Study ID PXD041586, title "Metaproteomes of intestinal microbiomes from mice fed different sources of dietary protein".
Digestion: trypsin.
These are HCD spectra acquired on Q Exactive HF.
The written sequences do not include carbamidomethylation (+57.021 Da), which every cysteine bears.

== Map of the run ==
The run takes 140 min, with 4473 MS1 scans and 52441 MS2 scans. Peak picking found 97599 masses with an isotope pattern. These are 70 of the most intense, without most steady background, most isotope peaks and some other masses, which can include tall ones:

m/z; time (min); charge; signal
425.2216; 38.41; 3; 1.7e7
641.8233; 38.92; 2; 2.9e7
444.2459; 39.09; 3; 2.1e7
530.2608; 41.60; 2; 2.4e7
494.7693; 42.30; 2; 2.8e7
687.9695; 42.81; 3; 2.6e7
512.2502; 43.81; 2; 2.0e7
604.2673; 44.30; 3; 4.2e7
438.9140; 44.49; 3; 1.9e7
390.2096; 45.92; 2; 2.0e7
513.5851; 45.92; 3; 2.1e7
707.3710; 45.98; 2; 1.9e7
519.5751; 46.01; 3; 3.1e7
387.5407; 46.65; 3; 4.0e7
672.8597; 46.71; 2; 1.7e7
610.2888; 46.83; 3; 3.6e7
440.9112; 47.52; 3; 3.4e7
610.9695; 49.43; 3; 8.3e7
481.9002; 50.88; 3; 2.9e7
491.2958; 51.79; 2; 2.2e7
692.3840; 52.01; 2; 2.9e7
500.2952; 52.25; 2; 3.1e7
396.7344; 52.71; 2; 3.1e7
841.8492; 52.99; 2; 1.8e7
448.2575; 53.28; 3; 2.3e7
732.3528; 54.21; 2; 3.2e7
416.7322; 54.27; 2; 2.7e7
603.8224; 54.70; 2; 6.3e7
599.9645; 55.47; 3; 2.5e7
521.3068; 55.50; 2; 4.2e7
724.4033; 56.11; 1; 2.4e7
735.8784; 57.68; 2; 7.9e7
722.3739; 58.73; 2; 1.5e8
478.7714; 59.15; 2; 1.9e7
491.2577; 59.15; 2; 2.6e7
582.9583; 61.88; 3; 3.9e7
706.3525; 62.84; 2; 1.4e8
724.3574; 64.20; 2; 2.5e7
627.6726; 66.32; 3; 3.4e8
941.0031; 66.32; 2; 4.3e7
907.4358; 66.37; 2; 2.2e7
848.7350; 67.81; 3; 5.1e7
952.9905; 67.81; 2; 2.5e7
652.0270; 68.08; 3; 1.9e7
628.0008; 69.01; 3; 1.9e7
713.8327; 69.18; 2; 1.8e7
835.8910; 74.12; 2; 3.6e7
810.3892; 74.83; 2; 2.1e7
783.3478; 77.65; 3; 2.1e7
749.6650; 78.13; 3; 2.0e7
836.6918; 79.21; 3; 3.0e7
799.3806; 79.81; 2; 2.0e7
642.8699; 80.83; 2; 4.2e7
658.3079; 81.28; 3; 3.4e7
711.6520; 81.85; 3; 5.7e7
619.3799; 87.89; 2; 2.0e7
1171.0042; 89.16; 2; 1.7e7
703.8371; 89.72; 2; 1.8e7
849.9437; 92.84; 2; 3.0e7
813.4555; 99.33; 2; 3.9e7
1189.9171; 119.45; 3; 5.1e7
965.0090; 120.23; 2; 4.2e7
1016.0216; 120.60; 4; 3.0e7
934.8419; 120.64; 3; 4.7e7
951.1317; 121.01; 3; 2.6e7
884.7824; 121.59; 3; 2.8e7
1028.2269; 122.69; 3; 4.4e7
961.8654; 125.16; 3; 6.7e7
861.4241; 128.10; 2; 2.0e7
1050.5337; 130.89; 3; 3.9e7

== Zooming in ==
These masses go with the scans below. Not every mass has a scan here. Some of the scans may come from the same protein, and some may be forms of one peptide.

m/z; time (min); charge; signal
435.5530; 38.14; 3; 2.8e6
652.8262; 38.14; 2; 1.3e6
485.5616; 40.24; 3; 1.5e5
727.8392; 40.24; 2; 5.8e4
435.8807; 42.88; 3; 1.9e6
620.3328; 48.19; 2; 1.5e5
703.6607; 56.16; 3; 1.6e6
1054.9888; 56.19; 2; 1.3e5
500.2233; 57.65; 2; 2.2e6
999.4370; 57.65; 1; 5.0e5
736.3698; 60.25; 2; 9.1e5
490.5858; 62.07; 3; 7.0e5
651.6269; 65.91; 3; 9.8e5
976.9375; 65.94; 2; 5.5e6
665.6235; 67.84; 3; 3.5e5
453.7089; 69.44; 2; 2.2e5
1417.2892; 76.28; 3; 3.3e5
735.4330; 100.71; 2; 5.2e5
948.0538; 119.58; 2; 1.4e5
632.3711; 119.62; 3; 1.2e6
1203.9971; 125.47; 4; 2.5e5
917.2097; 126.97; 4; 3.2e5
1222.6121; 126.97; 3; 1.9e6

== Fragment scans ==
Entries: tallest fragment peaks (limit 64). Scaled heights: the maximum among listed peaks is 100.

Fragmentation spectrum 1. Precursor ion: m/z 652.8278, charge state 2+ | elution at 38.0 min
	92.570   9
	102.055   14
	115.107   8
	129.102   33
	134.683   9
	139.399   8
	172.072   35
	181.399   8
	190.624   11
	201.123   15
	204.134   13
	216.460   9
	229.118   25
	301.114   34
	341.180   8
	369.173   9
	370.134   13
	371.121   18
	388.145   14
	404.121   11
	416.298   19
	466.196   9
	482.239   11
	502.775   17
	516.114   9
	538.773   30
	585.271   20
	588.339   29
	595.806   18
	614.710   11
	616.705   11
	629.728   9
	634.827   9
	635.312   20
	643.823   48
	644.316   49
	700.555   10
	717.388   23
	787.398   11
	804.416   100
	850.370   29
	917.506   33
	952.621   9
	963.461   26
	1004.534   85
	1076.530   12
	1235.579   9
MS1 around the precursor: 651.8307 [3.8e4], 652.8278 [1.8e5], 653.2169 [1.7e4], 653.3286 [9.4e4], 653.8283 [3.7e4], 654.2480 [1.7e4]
Ranked matches:
- NGESLSEGDRLK: confident
Source protein: Cell adhesion molecule CEACAM1 (Ceacam1, P31809, Mus musculus) (or a close relative)
Fragment assignments: y7 at 804.416 | y9 at 1004.534 | parent-NH3++ at 644.316 | parent-H2O++ at 643.823 | b2 at 172.072 | b3 at 301.114 | y1-H2O at 129.102 | y8 at 917.506 | y5 at 588.339 | y6 at 717.388 | y3 at 416.298 | b4-NH3 at 371.121 | y11++ at 595.806 | y9++ at 502.775 | int SL at 201.123 | b4 at 388.145 | imm E at 102.055 | b4-H2O at 370.134 | y7-NH3 at 787.398

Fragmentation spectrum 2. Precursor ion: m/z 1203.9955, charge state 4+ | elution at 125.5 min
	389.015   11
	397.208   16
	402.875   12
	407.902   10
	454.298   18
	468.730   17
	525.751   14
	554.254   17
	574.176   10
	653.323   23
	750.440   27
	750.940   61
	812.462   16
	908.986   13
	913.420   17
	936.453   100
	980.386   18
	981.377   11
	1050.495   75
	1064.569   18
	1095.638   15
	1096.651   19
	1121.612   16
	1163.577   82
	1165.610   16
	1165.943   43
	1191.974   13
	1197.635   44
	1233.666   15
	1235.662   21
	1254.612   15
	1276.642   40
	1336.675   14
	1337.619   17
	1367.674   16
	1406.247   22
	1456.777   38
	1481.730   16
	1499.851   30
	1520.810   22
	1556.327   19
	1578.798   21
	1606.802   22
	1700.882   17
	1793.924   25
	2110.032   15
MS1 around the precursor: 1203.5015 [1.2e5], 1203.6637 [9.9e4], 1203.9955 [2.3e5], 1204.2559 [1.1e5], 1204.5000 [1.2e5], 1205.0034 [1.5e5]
Ranked matches: none found

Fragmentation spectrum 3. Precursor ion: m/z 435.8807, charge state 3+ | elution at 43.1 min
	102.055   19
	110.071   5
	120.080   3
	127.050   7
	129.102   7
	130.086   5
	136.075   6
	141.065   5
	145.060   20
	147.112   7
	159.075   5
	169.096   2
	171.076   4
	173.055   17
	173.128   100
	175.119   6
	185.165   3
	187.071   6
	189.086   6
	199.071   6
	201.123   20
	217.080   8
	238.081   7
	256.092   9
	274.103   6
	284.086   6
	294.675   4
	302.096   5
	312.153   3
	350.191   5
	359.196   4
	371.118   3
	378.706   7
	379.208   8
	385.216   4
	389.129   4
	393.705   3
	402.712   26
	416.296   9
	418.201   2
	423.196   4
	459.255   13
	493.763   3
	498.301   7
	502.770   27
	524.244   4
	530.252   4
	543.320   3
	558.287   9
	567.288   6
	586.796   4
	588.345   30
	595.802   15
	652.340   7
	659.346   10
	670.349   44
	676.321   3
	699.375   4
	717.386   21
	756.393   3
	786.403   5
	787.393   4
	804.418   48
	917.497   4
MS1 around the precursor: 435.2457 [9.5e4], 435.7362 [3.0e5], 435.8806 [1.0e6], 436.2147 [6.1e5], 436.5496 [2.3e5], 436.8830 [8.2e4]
Relative to scan 1, this peptide measures about 0.98 Da heavier. Shared peaks include that scan's y3, y5, y6, y7, y8, y9++ and y11++. Moved by the same mass: that scan's b2 to 173.055, b3 to 302.096, b4 to 389.129.
Ranked matches:
- N[Deamidated]GESLSEGDRLK: confident
Source protein: Cell adhesion molecule CEACAM1 (Ceacam1, P31809, Mus musculus) (or a close relative)
Fragment assignments: int SL-CO at 173.128 | y7 at 804.418 | y5 at 588.345 | y9++ at 502.770 | y7++ at 402.712 | y6 at 717.386 | int SL at 201.123 | a2 at 145.060 | imm E at 102.055 | b2 at 173.055 | y11++ at 595.802 | y8++ at 459.255 | y3 at 416.296 | y10-H2O++ at 558.287 | int ES at 217.080 | y1 at 147.112 | y1-H2O at 129.102 | int ES-H2O at 199.071 | b3-H2O at 284.086 | int GE at 187.071 | y10++ at 567.288 | int ES-CO at 189.086 | a3 at 274.103 | b3 at 302.096 | int GE-CO at 159.075 | y7-H2O at 786.403 | y6-H2O++ at 350.191 | y1-NH3 at 130.086 | y6++ at 359.196 | y11-H2O++ at 586.796 | y5++ at 294.675 | y7-NH3 at 787.393 | int DRL at 385.216 | y6-H2O at 699.375 | b4 at 389.129 | y8 at 917.497 | b4-H2O at 371.118 | y9-H2O++ at 493.763 | y7-H2O++ at 393.705

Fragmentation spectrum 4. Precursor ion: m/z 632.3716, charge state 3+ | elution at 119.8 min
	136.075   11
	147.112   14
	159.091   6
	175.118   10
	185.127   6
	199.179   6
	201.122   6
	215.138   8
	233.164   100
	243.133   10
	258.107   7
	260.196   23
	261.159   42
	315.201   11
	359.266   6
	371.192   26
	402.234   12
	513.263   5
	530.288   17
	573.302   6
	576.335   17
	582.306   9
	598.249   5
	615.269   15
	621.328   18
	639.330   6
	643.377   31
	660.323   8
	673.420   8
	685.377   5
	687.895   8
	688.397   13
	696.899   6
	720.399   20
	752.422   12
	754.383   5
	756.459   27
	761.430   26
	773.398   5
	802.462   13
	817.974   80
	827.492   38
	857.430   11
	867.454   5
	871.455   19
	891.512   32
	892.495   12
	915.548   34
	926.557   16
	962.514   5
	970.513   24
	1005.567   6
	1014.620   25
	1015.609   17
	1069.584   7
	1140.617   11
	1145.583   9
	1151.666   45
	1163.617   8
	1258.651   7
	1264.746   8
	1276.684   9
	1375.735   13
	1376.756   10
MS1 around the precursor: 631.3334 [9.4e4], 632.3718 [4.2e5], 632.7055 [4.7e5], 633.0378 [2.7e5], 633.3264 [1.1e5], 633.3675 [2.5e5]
Ranked matches:
- LFLEQIHVLENSLVLK: confident
Source protein: Major urinary protein 11 (Mup11, P04938, Mus musculus) (or a close relative)
Fragment assignments: a2 at 233.164 | y14++ at 817.974 | y10 at 1151.666 | b2 at 261.159 | y8 at 915.548 | y15++ at 891.512 | y13++ at 761.430 | int LEQ at 371.192 | y9 at 1014.620 | y2 at 260.196 | y10++ at 576.335 | y1 at 147.112 | y7 at 802.462 | y12-NH3++ at 688.397 | y13-H2O++ at 752.422 | int LE at 243.133 | y6 at 673.420 | int LE-CO at 215.138 | y11 at 1264.746 | y12-H2O++ at 687.895 | int EQ at 258.107 | int SL at 201.122 | y3 at 359.266

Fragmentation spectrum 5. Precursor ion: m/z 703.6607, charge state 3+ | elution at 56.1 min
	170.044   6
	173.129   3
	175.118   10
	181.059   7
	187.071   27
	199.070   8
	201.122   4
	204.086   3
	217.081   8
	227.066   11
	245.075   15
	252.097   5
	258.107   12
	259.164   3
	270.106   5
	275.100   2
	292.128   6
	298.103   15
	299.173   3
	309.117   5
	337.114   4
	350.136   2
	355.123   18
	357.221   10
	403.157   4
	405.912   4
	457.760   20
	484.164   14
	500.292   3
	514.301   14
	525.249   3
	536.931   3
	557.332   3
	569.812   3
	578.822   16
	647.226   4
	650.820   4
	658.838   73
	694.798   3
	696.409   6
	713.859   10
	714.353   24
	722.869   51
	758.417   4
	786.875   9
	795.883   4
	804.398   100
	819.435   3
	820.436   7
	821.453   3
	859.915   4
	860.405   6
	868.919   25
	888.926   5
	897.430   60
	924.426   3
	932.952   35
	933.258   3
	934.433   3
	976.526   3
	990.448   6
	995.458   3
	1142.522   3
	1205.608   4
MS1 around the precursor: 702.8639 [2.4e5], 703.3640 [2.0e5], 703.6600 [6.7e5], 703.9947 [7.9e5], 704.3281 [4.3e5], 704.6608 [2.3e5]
Ranked matches:
- EDAGEYQCEISNPVSVRR: confident
Source protein: Cell adhesion molecule CEACAM1 (Ceacam1, P31809, Mus musculus)
Fragment assignments: y13++ at 804.398 | y11++ at 658.838 | y15++ at 897.430 | y12++ at 722.869 | y16++ at 932.952 | int DA at 187.071 | y14++ at 868.919 | y12-NH3++ at 714.353 | y8++ at 457.760 | b4-H2O at 355.123 | y10++ at 578.822 | b3-H2O at 298.103 | b2 at 245.075 | y9++ at 514.301 | b5-H2O at 484.164 | int AGE at 258.107 | b2-H2O at 227.066 | y1 at 175.118 | y6++ at 357.221 | y12-H2O++ at 713.859 | a2 at 217.081 | y14-NH3++ at 860.405 | int YQ at 292.128 | y6-NH3 at 696.409 | y15-NH3++ at 888.926 | y13-NH3++ at 795.883 | b6-H2O at 647.226 | y14-H2O++ at 859.915 | int IS at 201.122 | y10-H2O++ at 569.812 | y4-NH3 at 500.292 | y4++ at 259.164 | y16-NH3++ at 924.426 | int IS-CO at 173.129 | int GEY at 350.136

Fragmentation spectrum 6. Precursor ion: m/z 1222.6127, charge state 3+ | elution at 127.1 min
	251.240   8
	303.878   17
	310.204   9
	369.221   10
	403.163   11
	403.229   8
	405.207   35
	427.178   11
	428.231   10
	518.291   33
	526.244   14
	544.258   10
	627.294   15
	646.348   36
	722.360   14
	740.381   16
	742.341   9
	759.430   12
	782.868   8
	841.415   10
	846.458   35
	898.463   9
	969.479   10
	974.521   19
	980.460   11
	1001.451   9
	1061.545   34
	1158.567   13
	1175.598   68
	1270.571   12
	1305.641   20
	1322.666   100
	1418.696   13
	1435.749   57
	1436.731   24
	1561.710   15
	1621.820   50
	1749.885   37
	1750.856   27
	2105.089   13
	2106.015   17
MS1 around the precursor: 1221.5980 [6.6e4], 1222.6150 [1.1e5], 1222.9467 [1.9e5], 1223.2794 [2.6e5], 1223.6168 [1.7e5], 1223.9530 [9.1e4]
Ranked matches:
- ELDSVTLTCLSNDIGANIQWLFNSQSLQLTER: probable
Source protein: Cell adhesion molecule CEACAM1 (Ceacam1, P31809, Mus musculus)
Fragment assignments: y11 at 1322.666 | y10 at 1175.598 | y12 at 1435.749 | y13 at 1621.820 | y14 at 1749.885 | y5 at 646.348 | y3 at 405.207 | y7 at 846.458 | y9 at 1061.545 | y4 at 518.291 | y11-NH3 at 1305.641 | y8 at 974.521 | b7-H2O at 740.381 | b6-H2O at 627.294 | b5-H2O at 526.244 | y18 at 2105.089 | y10-NH3 at 1158.567 | y6 at 759.430 | b4-H2O at 427.178 | b8-H2O at 841.415 | b5 at 544.258 | b9-H2O at 1001.451

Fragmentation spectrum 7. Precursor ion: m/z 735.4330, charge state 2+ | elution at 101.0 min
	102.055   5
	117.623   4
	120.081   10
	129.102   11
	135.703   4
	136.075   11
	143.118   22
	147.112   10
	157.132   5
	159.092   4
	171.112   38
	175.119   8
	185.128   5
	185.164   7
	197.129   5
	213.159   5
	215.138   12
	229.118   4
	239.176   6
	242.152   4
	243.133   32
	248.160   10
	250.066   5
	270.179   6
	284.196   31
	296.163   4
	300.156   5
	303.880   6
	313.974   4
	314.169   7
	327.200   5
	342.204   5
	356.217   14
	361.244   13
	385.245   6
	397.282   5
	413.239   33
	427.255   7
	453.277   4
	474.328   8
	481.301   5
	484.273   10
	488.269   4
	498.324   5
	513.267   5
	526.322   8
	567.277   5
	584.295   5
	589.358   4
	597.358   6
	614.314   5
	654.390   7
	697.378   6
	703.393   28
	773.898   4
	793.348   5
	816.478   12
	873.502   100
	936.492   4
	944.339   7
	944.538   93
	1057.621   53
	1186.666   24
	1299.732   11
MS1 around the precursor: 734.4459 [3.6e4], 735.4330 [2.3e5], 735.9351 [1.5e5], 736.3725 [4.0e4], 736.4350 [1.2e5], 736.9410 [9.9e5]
Ranked matches:
- ELVALAEVKEVAAK: likely
Source protein: Os04g0156200 protein (Os04g0156200, C7J0S6, Oryza sativa), if the peptide is right
Fragment assignments: y8 at 873.502 | y9 at 944.538 | y10 at 1057.621 | int VA at 171.112 | b4 at 413.239 | b2 at 243.133 | int LVA at 284.196 | int VA-CO at 143.118 | a2 at 215.138 | y1-H2O at 129.102 | y1 at 147.112 | b5 at 526.322 | int LV-CO at 185.164 | int LAE at 314.169 | b6 at 597.358 | a4 at 385.245 | int AL-CO at 157.132 | a5 at 498.324 | int AL at 185.128 | int AEV at 300.156 | b3 at 342.204 | int LVAL at 397.282 | int LV at 213.159 | a1 at 102.055 | int EV at 229.118

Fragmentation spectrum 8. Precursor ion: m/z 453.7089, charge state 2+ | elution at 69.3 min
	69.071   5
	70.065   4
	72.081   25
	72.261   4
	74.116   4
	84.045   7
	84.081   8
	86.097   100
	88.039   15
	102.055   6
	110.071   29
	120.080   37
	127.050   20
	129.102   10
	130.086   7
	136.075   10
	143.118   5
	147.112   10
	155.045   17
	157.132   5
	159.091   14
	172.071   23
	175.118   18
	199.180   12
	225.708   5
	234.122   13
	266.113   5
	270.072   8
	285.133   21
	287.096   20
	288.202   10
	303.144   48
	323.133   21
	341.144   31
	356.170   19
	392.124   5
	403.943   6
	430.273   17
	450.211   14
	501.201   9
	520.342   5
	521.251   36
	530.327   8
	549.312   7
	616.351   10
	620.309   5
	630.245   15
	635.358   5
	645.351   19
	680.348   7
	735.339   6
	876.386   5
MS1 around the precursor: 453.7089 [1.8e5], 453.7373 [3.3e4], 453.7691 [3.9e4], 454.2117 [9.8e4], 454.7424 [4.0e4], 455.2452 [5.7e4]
Ranked matches:
- GNDVAFHF: confident
Source protein: Galectin-3 (Lgals3, P16110, Mus musculus)
Fragment assignments: y2 at 303.144 | imm F at 120.080 | y4 at 521.251 | imm H at 110.071 | imm V at 72.081 | b2 at 172.071 | y2-H2O at 285.133 | b3 at 287.096 | int AFH at 356.170 | b2-NH3 at 155.045 | imm D at 88.039 | y3 at 450.211 | b3-NH3 at 270.072 | y6 at 735.339 | y5 at 620.309

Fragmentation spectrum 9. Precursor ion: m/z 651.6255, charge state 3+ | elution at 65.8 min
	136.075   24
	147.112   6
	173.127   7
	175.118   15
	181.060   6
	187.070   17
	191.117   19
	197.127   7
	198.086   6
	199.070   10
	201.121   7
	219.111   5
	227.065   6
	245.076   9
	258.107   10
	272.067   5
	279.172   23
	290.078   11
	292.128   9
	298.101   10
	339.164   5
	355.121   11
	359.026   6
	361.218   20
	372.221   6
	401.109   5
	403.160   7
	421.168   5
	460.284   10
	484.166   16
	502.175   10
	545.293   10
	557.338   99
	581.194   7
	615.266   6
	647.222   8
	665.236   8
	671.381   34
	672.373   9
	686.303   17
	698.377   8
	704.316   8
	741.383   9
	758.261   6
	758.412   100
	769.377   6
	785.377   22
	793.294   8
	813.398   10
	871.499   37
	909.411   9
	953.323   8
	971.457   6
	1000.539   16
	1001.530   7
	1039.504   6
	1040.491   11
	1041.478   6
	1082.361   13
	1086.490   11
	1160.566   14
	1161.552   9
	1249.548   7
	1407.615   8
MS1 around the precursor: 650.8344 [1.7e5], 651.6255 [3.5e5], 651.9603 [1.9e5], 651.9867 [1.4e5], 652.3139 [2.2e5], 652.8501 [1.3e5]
Relative to scan 5, this peptide measures about 156.11 Da lighter. Recurring here: scan 5's b2 and y1. Shifted by that mass, divided by the ion's charge: scan 5's y6++ to 279.172 (y5++ here).
Ranked matches:
- EDAGEYQCEISNPVSVR: confident
Source protein: Cell adhesion molecule CEACAM1 (Ceacam1, P31809, Mus musculus)
Fragment assignments: y7 at 758.412 | y5 at 557.338 | y8 at 871.499 | y6 at 671.381 | imm Y at 136.075 | y5++ at 279.172 | y3 at 361.218 | int DA at 187.070 | b5-H2O at 484.166 | y9 at 1000.539 | y1 at 175.118 | y10 at 1160.566 | b9 at 1082.361 | b4-H2O at 355.121 | int CE at 290.078 | int AGE at 258.107 | b3-H2O at 298.101 | y4 at 460.284 | b5 at 502.175 | y7-NH3 at 741.383 | int YQ at 292.128 | b2 at 245.076 | b7 at 793.294 | b6 at 665.236 | b6-H2O at 647.222 | b8 at 953.323 | int IS-CO at 173.127 | int CEI at 403.160 | int IS at 201.121 | int PV at 197.127 | b2-H2O at 227.065 | int CE-H2O at 272.067 | int EYQ at 421.168

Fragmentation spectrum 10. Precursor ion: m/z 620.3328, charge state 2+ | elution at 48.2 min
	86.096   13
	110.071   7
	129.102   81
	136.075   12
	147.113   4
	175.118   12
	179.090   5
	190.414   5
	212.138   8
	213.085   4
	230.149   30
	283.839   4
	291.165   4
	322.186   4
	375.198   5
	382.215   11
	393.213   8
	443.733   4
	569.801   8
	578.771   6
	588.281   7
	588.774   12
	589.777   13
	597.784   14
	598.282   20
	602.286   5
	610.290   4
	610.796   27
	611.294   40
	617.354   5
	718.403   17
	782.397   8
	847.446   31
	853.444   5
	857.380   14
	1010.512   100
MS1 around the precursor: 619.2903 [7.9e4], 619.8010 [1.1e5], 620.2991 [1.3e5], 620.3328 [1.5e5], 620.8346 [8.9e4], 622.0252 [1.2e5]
Ranked matches:
- TKYETELSLR: probable
Source protein: Keratin, type I cuticular Ha3-I (Krt33a, Q8K0Y2, Mus musculus) (or a close relative), a common contaminant
Fragment assignments: y8 at 1010.512 | y7 at 847.446 | b2 at 230.149 | y6 at 718.403 | imm L/I at 86.096 | imm Y at 136.075 | y1 at 175.118 | b2-H2O at 212.138 | y9++ at 569.801 | b3 at 393.213 | b3-H2O at 375.198 | y5 at 617.354

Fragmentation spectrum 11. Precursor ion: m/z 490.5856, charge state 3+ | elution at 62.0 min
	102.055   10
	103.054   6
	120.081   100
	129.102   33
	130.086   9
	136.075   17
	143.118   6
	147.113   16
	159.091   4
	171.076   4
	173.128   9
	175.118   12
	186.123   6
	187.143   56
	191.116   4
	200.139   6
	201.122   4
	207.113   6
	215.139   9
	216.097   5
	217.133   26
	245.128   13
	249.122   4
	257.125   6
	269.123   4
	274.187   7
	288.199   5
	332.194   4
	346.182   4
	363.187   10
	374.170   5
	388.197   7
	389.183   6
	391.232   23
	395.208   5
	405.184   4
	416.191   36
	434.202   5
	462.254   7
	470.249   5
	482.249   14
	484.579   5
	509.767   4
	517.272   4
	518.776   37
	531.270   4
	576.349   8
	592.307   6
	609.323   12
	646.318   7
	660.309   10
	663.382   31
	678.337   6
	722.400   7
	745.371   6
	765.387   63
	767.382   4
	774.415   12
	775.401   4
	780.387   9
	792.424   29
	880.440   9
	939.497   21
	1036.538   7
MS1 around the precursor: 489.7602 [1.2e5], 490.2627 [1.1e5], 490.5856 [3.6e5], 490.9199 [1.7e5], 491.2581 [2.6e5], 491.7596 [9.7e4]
Ranked matches:
- QSAFPFESGKPFK: confident
Source protein: Galectin-3 (Lgals3, P16110, Mus musculus)
Fragment assignments: imm F at 120.081 | y9++ at 518.776 | b4-H2O at 416.191 | y1-H2O at 129.102 | y6 at 663.382 | y7 at 792.424 | int FP-CO at 217.133 | y3 at 391.232 | y8 at 939.497 | y1 at 147.113 | int FP at 245.128 | y7-H2O at 774.415 | imm E at 102.055 | b6-H2O at 660.309 | y1-NH3 at 130.086 | y5 at 576.349 | int PFESGK at 646.318 | y9 at 1036.538 | y7-NH3++ at 388.197 | y10++ at 592.307 | int GK at 186.123 | int PFE at 374.170 | y10+++ at 395.208 | b2 at 216.097 | b4 at 434.202 | parent-H2O+++ at 484.579 | y8++ at 470.249 | y6++ at 332.194 | b3-H2O at 269.123 | y7-NH3 at 775.401 | y9-H2O++ at 509.767

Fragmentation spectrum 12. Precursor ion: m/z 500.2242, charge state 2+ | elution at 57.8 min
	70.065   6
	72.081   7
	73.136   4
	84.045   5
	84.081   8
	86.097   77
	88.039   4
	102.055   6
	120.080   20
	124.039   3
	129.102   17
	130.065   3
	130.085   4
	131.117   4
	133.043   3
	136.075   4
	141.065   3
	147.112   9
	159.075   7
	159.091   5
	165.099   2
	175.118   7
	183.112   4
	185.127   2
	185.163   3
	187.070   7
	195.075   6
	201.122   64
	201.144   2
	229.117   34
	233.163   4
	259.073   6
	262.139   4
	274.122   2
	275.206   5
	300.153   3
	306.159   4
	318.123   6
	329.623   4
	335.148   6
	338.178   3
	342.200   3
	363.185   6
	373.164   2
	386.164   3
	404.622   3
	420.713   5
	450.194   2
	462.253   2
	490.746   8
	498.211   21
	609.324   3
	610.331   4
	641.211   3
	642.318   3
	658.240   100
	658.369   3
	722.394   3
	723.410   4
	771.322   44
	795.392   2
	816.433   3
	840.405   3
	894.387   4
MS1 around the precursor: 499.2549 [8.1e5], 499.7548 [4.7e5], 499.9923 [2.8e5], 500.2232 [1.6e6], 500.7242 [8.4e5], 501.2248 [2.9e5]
Ranked matches:
- DLICYCR: probable
Source protein: a variant or close relative of Alpha-defensin 7 (Defa7, P50705, Mus musculus)
Fragment assignments: y4 at 658.240 | imm L/I at 86.097 | a2 at 201.122 | y5 at 771.322 | b2 at 229.117 | y3 at 498.211 | y1 at 175.118 | y2 at 335.148 | y2-NH3 at 318.123 | y4++ at 329.623 | a1 at 88.039 | imm Y at 136.075 | imm C(cam) at 133.043 | y5++ at 386.164 | b3 at 342.200 | y4-NH3 at 641.211 | int IC at 274.122

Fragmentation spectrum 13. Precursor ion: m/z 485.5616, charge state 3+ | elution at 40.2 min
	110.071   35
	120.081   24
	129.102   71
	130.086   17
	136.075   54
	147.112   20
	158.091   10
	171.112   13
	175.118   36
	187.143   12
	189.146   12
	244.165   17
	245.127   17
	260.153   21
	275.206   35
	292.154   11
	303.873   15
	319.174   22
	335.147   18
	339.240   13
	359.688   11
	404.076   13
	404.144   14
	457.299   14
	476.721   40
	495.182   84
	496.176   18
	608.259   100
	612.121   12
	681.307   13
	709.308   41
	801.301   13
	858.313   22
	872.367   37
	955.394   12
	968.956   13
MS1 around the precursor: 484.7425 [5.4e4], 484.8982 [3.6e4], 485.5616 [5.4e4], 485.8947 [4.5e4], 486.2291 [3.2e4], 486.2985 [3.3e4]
Ranked matches:
- KGHLM[Oxidation]YTLCCR: confident
Source protein: Alpha-defensin 7 (Defa7, P50705, Mus musculus) (or a close relative)
Fragment assignments: y4 at 608.259 | y3 at 495.182 | imm Y at 136.075 | y5 at 709.308 | y6 at 872.367 | y1 at 175.118 | imm H at 110.071 | y2 at 335.147 | b5++ at 292.154 | y1-NH3 at 158.091

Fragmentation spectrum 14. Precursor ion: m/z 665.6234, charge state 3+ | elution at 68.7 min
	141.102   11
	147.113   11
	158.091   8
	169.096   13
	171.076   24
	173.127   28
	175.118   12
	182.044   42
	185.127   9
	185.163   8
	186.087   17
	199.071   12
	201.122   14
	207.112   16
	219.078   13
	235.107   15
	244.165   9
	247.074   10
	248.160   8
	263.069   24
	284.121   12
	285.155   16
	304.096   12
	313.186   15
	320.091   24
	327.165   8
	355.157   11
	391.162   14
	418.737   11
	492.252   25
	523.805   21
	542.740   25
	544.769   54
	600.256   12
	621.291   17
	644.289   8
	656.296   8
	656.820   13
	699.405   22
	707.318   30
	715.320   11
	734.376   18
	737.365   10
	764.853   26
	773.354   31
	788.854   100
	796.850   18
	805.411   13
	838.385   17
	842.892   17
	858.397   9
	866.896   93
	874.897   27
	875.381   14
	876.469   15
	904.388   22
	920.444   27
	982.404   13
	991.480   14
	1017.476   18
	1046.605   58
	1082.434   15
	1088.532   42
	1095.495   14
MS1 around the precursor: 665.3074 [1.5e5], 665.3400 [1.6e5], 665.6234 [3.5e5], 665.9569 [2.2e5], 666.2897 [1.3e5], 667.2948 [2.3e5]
Ranked matches:
- DM[Oxidation]GVYTLDMTDENYRR: confident
Source protein: Cell adhesion molecule CEACAM1 (Ceacam1, P31809, Mus musculus)
Fragment assignments: y12++ at 788.854 | y14++ at 866.896 | y11++ at 707.318 | y8++ at 542.740 | b3 at 320.091 | b2 at 263.069 | y13++ at 838.385 | b2-CH4SO at 199.071 | y1 at 175.118 | y9++ at 600.256 | b4-CH4SO at 355.157 | y5 at 737.365 | parent-CH4SO+++ at 644.289 | y1-NH3 at 158.091

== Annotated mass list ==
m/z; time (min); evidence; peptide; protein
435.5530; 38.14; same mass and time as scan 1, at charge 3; NGESLSEGDRLK; Ceacam1 (or a close relative)
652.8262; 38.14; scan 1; NGESLSEGDRLK; Ceacam1 (or a close relative)
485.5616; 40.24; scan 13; KGHLM[Oxidation]YTLCCR; Defa7 (or a close relative)
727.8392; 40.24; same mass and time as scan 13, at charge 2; KGHLM[Oxidation]YTLCCR; Defa7 (or a close relative)
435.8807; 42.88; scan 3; N[Deamidated]GESLSEGDRLK; Ceacam1 (or a close relative)
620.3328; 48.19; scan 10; TKYETELSLR; Krt33a (or a close relative), a contaminant
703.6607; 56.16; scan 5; EDAGEYQCEISNPVSVRR; Ceacam1
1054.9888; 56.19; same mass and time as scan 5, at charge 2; EDAGEYQCEISNPVSVRR; Ceacam1
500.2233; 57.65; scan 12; DLICYCR; a variant or close relative of Defa7
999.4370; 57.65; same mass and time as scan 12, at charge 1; DLICYCR; a variant or close relative of Defa7
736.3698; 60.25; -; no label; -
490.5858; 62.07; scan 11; QSAFPFESGKPFK; Lgals3
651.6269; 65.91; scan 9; EDAGEYQCEISNPVSVR; Ceacam1
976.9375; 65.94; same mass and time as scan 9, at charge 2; EDAGEYQCEISNPVSVR; Ceacam1
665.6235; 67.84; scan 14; DM[Oxidation]GVYTLDMTDENYRR; Ceacam1
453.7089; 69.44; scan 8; GNDVAFHF; Lgals3
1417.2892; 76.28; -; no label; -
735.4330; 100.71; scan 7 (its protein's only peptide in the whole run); ELVALAEVKEVAAK (uncertain); Os04g0156200 protein (C7J0S6), if the peptide is right (rests on one peptide)
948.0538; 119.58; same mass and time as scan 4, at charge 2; LFLEQIHVLENSLVLK; Mup11 (or a close relative)
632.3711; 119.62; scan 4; LFLEQIHVLENSLVLK; Mup11 (or a close relative)
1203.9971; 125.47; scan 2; no label; -
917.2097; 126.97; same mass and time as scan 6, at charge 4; ELDSVTLTCLSNDIGANIQWLFNSQSLQLTER; Ceacam1
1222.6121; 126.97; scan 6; ELDSVTLTCLSNDIGANIQWLFNSQSLQLTER; Ceacam1

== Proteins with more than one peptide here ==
- Scans 1, 3, 5, 6, 9 and 14: 5 peptides of Cell adhesion molecule CEACAM1 (Ceacam1, P31809, Mus musculus). These scans cover residues 116-131, 183-194, 338-369 and 387-404 of its 521 residues. 1 of the peptides could also come from a close relative.
- Scans 8 and 11: 2 peptides of Galectin-3 (Lgals3, P16110, Mus musculus). These scans cover residues 166-173 and 201-213 of its 264 residues.
- Scans 12 and 13: 2 peptides of Alpha-defensin 7 (Defa7, P50705, Mus musculus) or of its close relatives.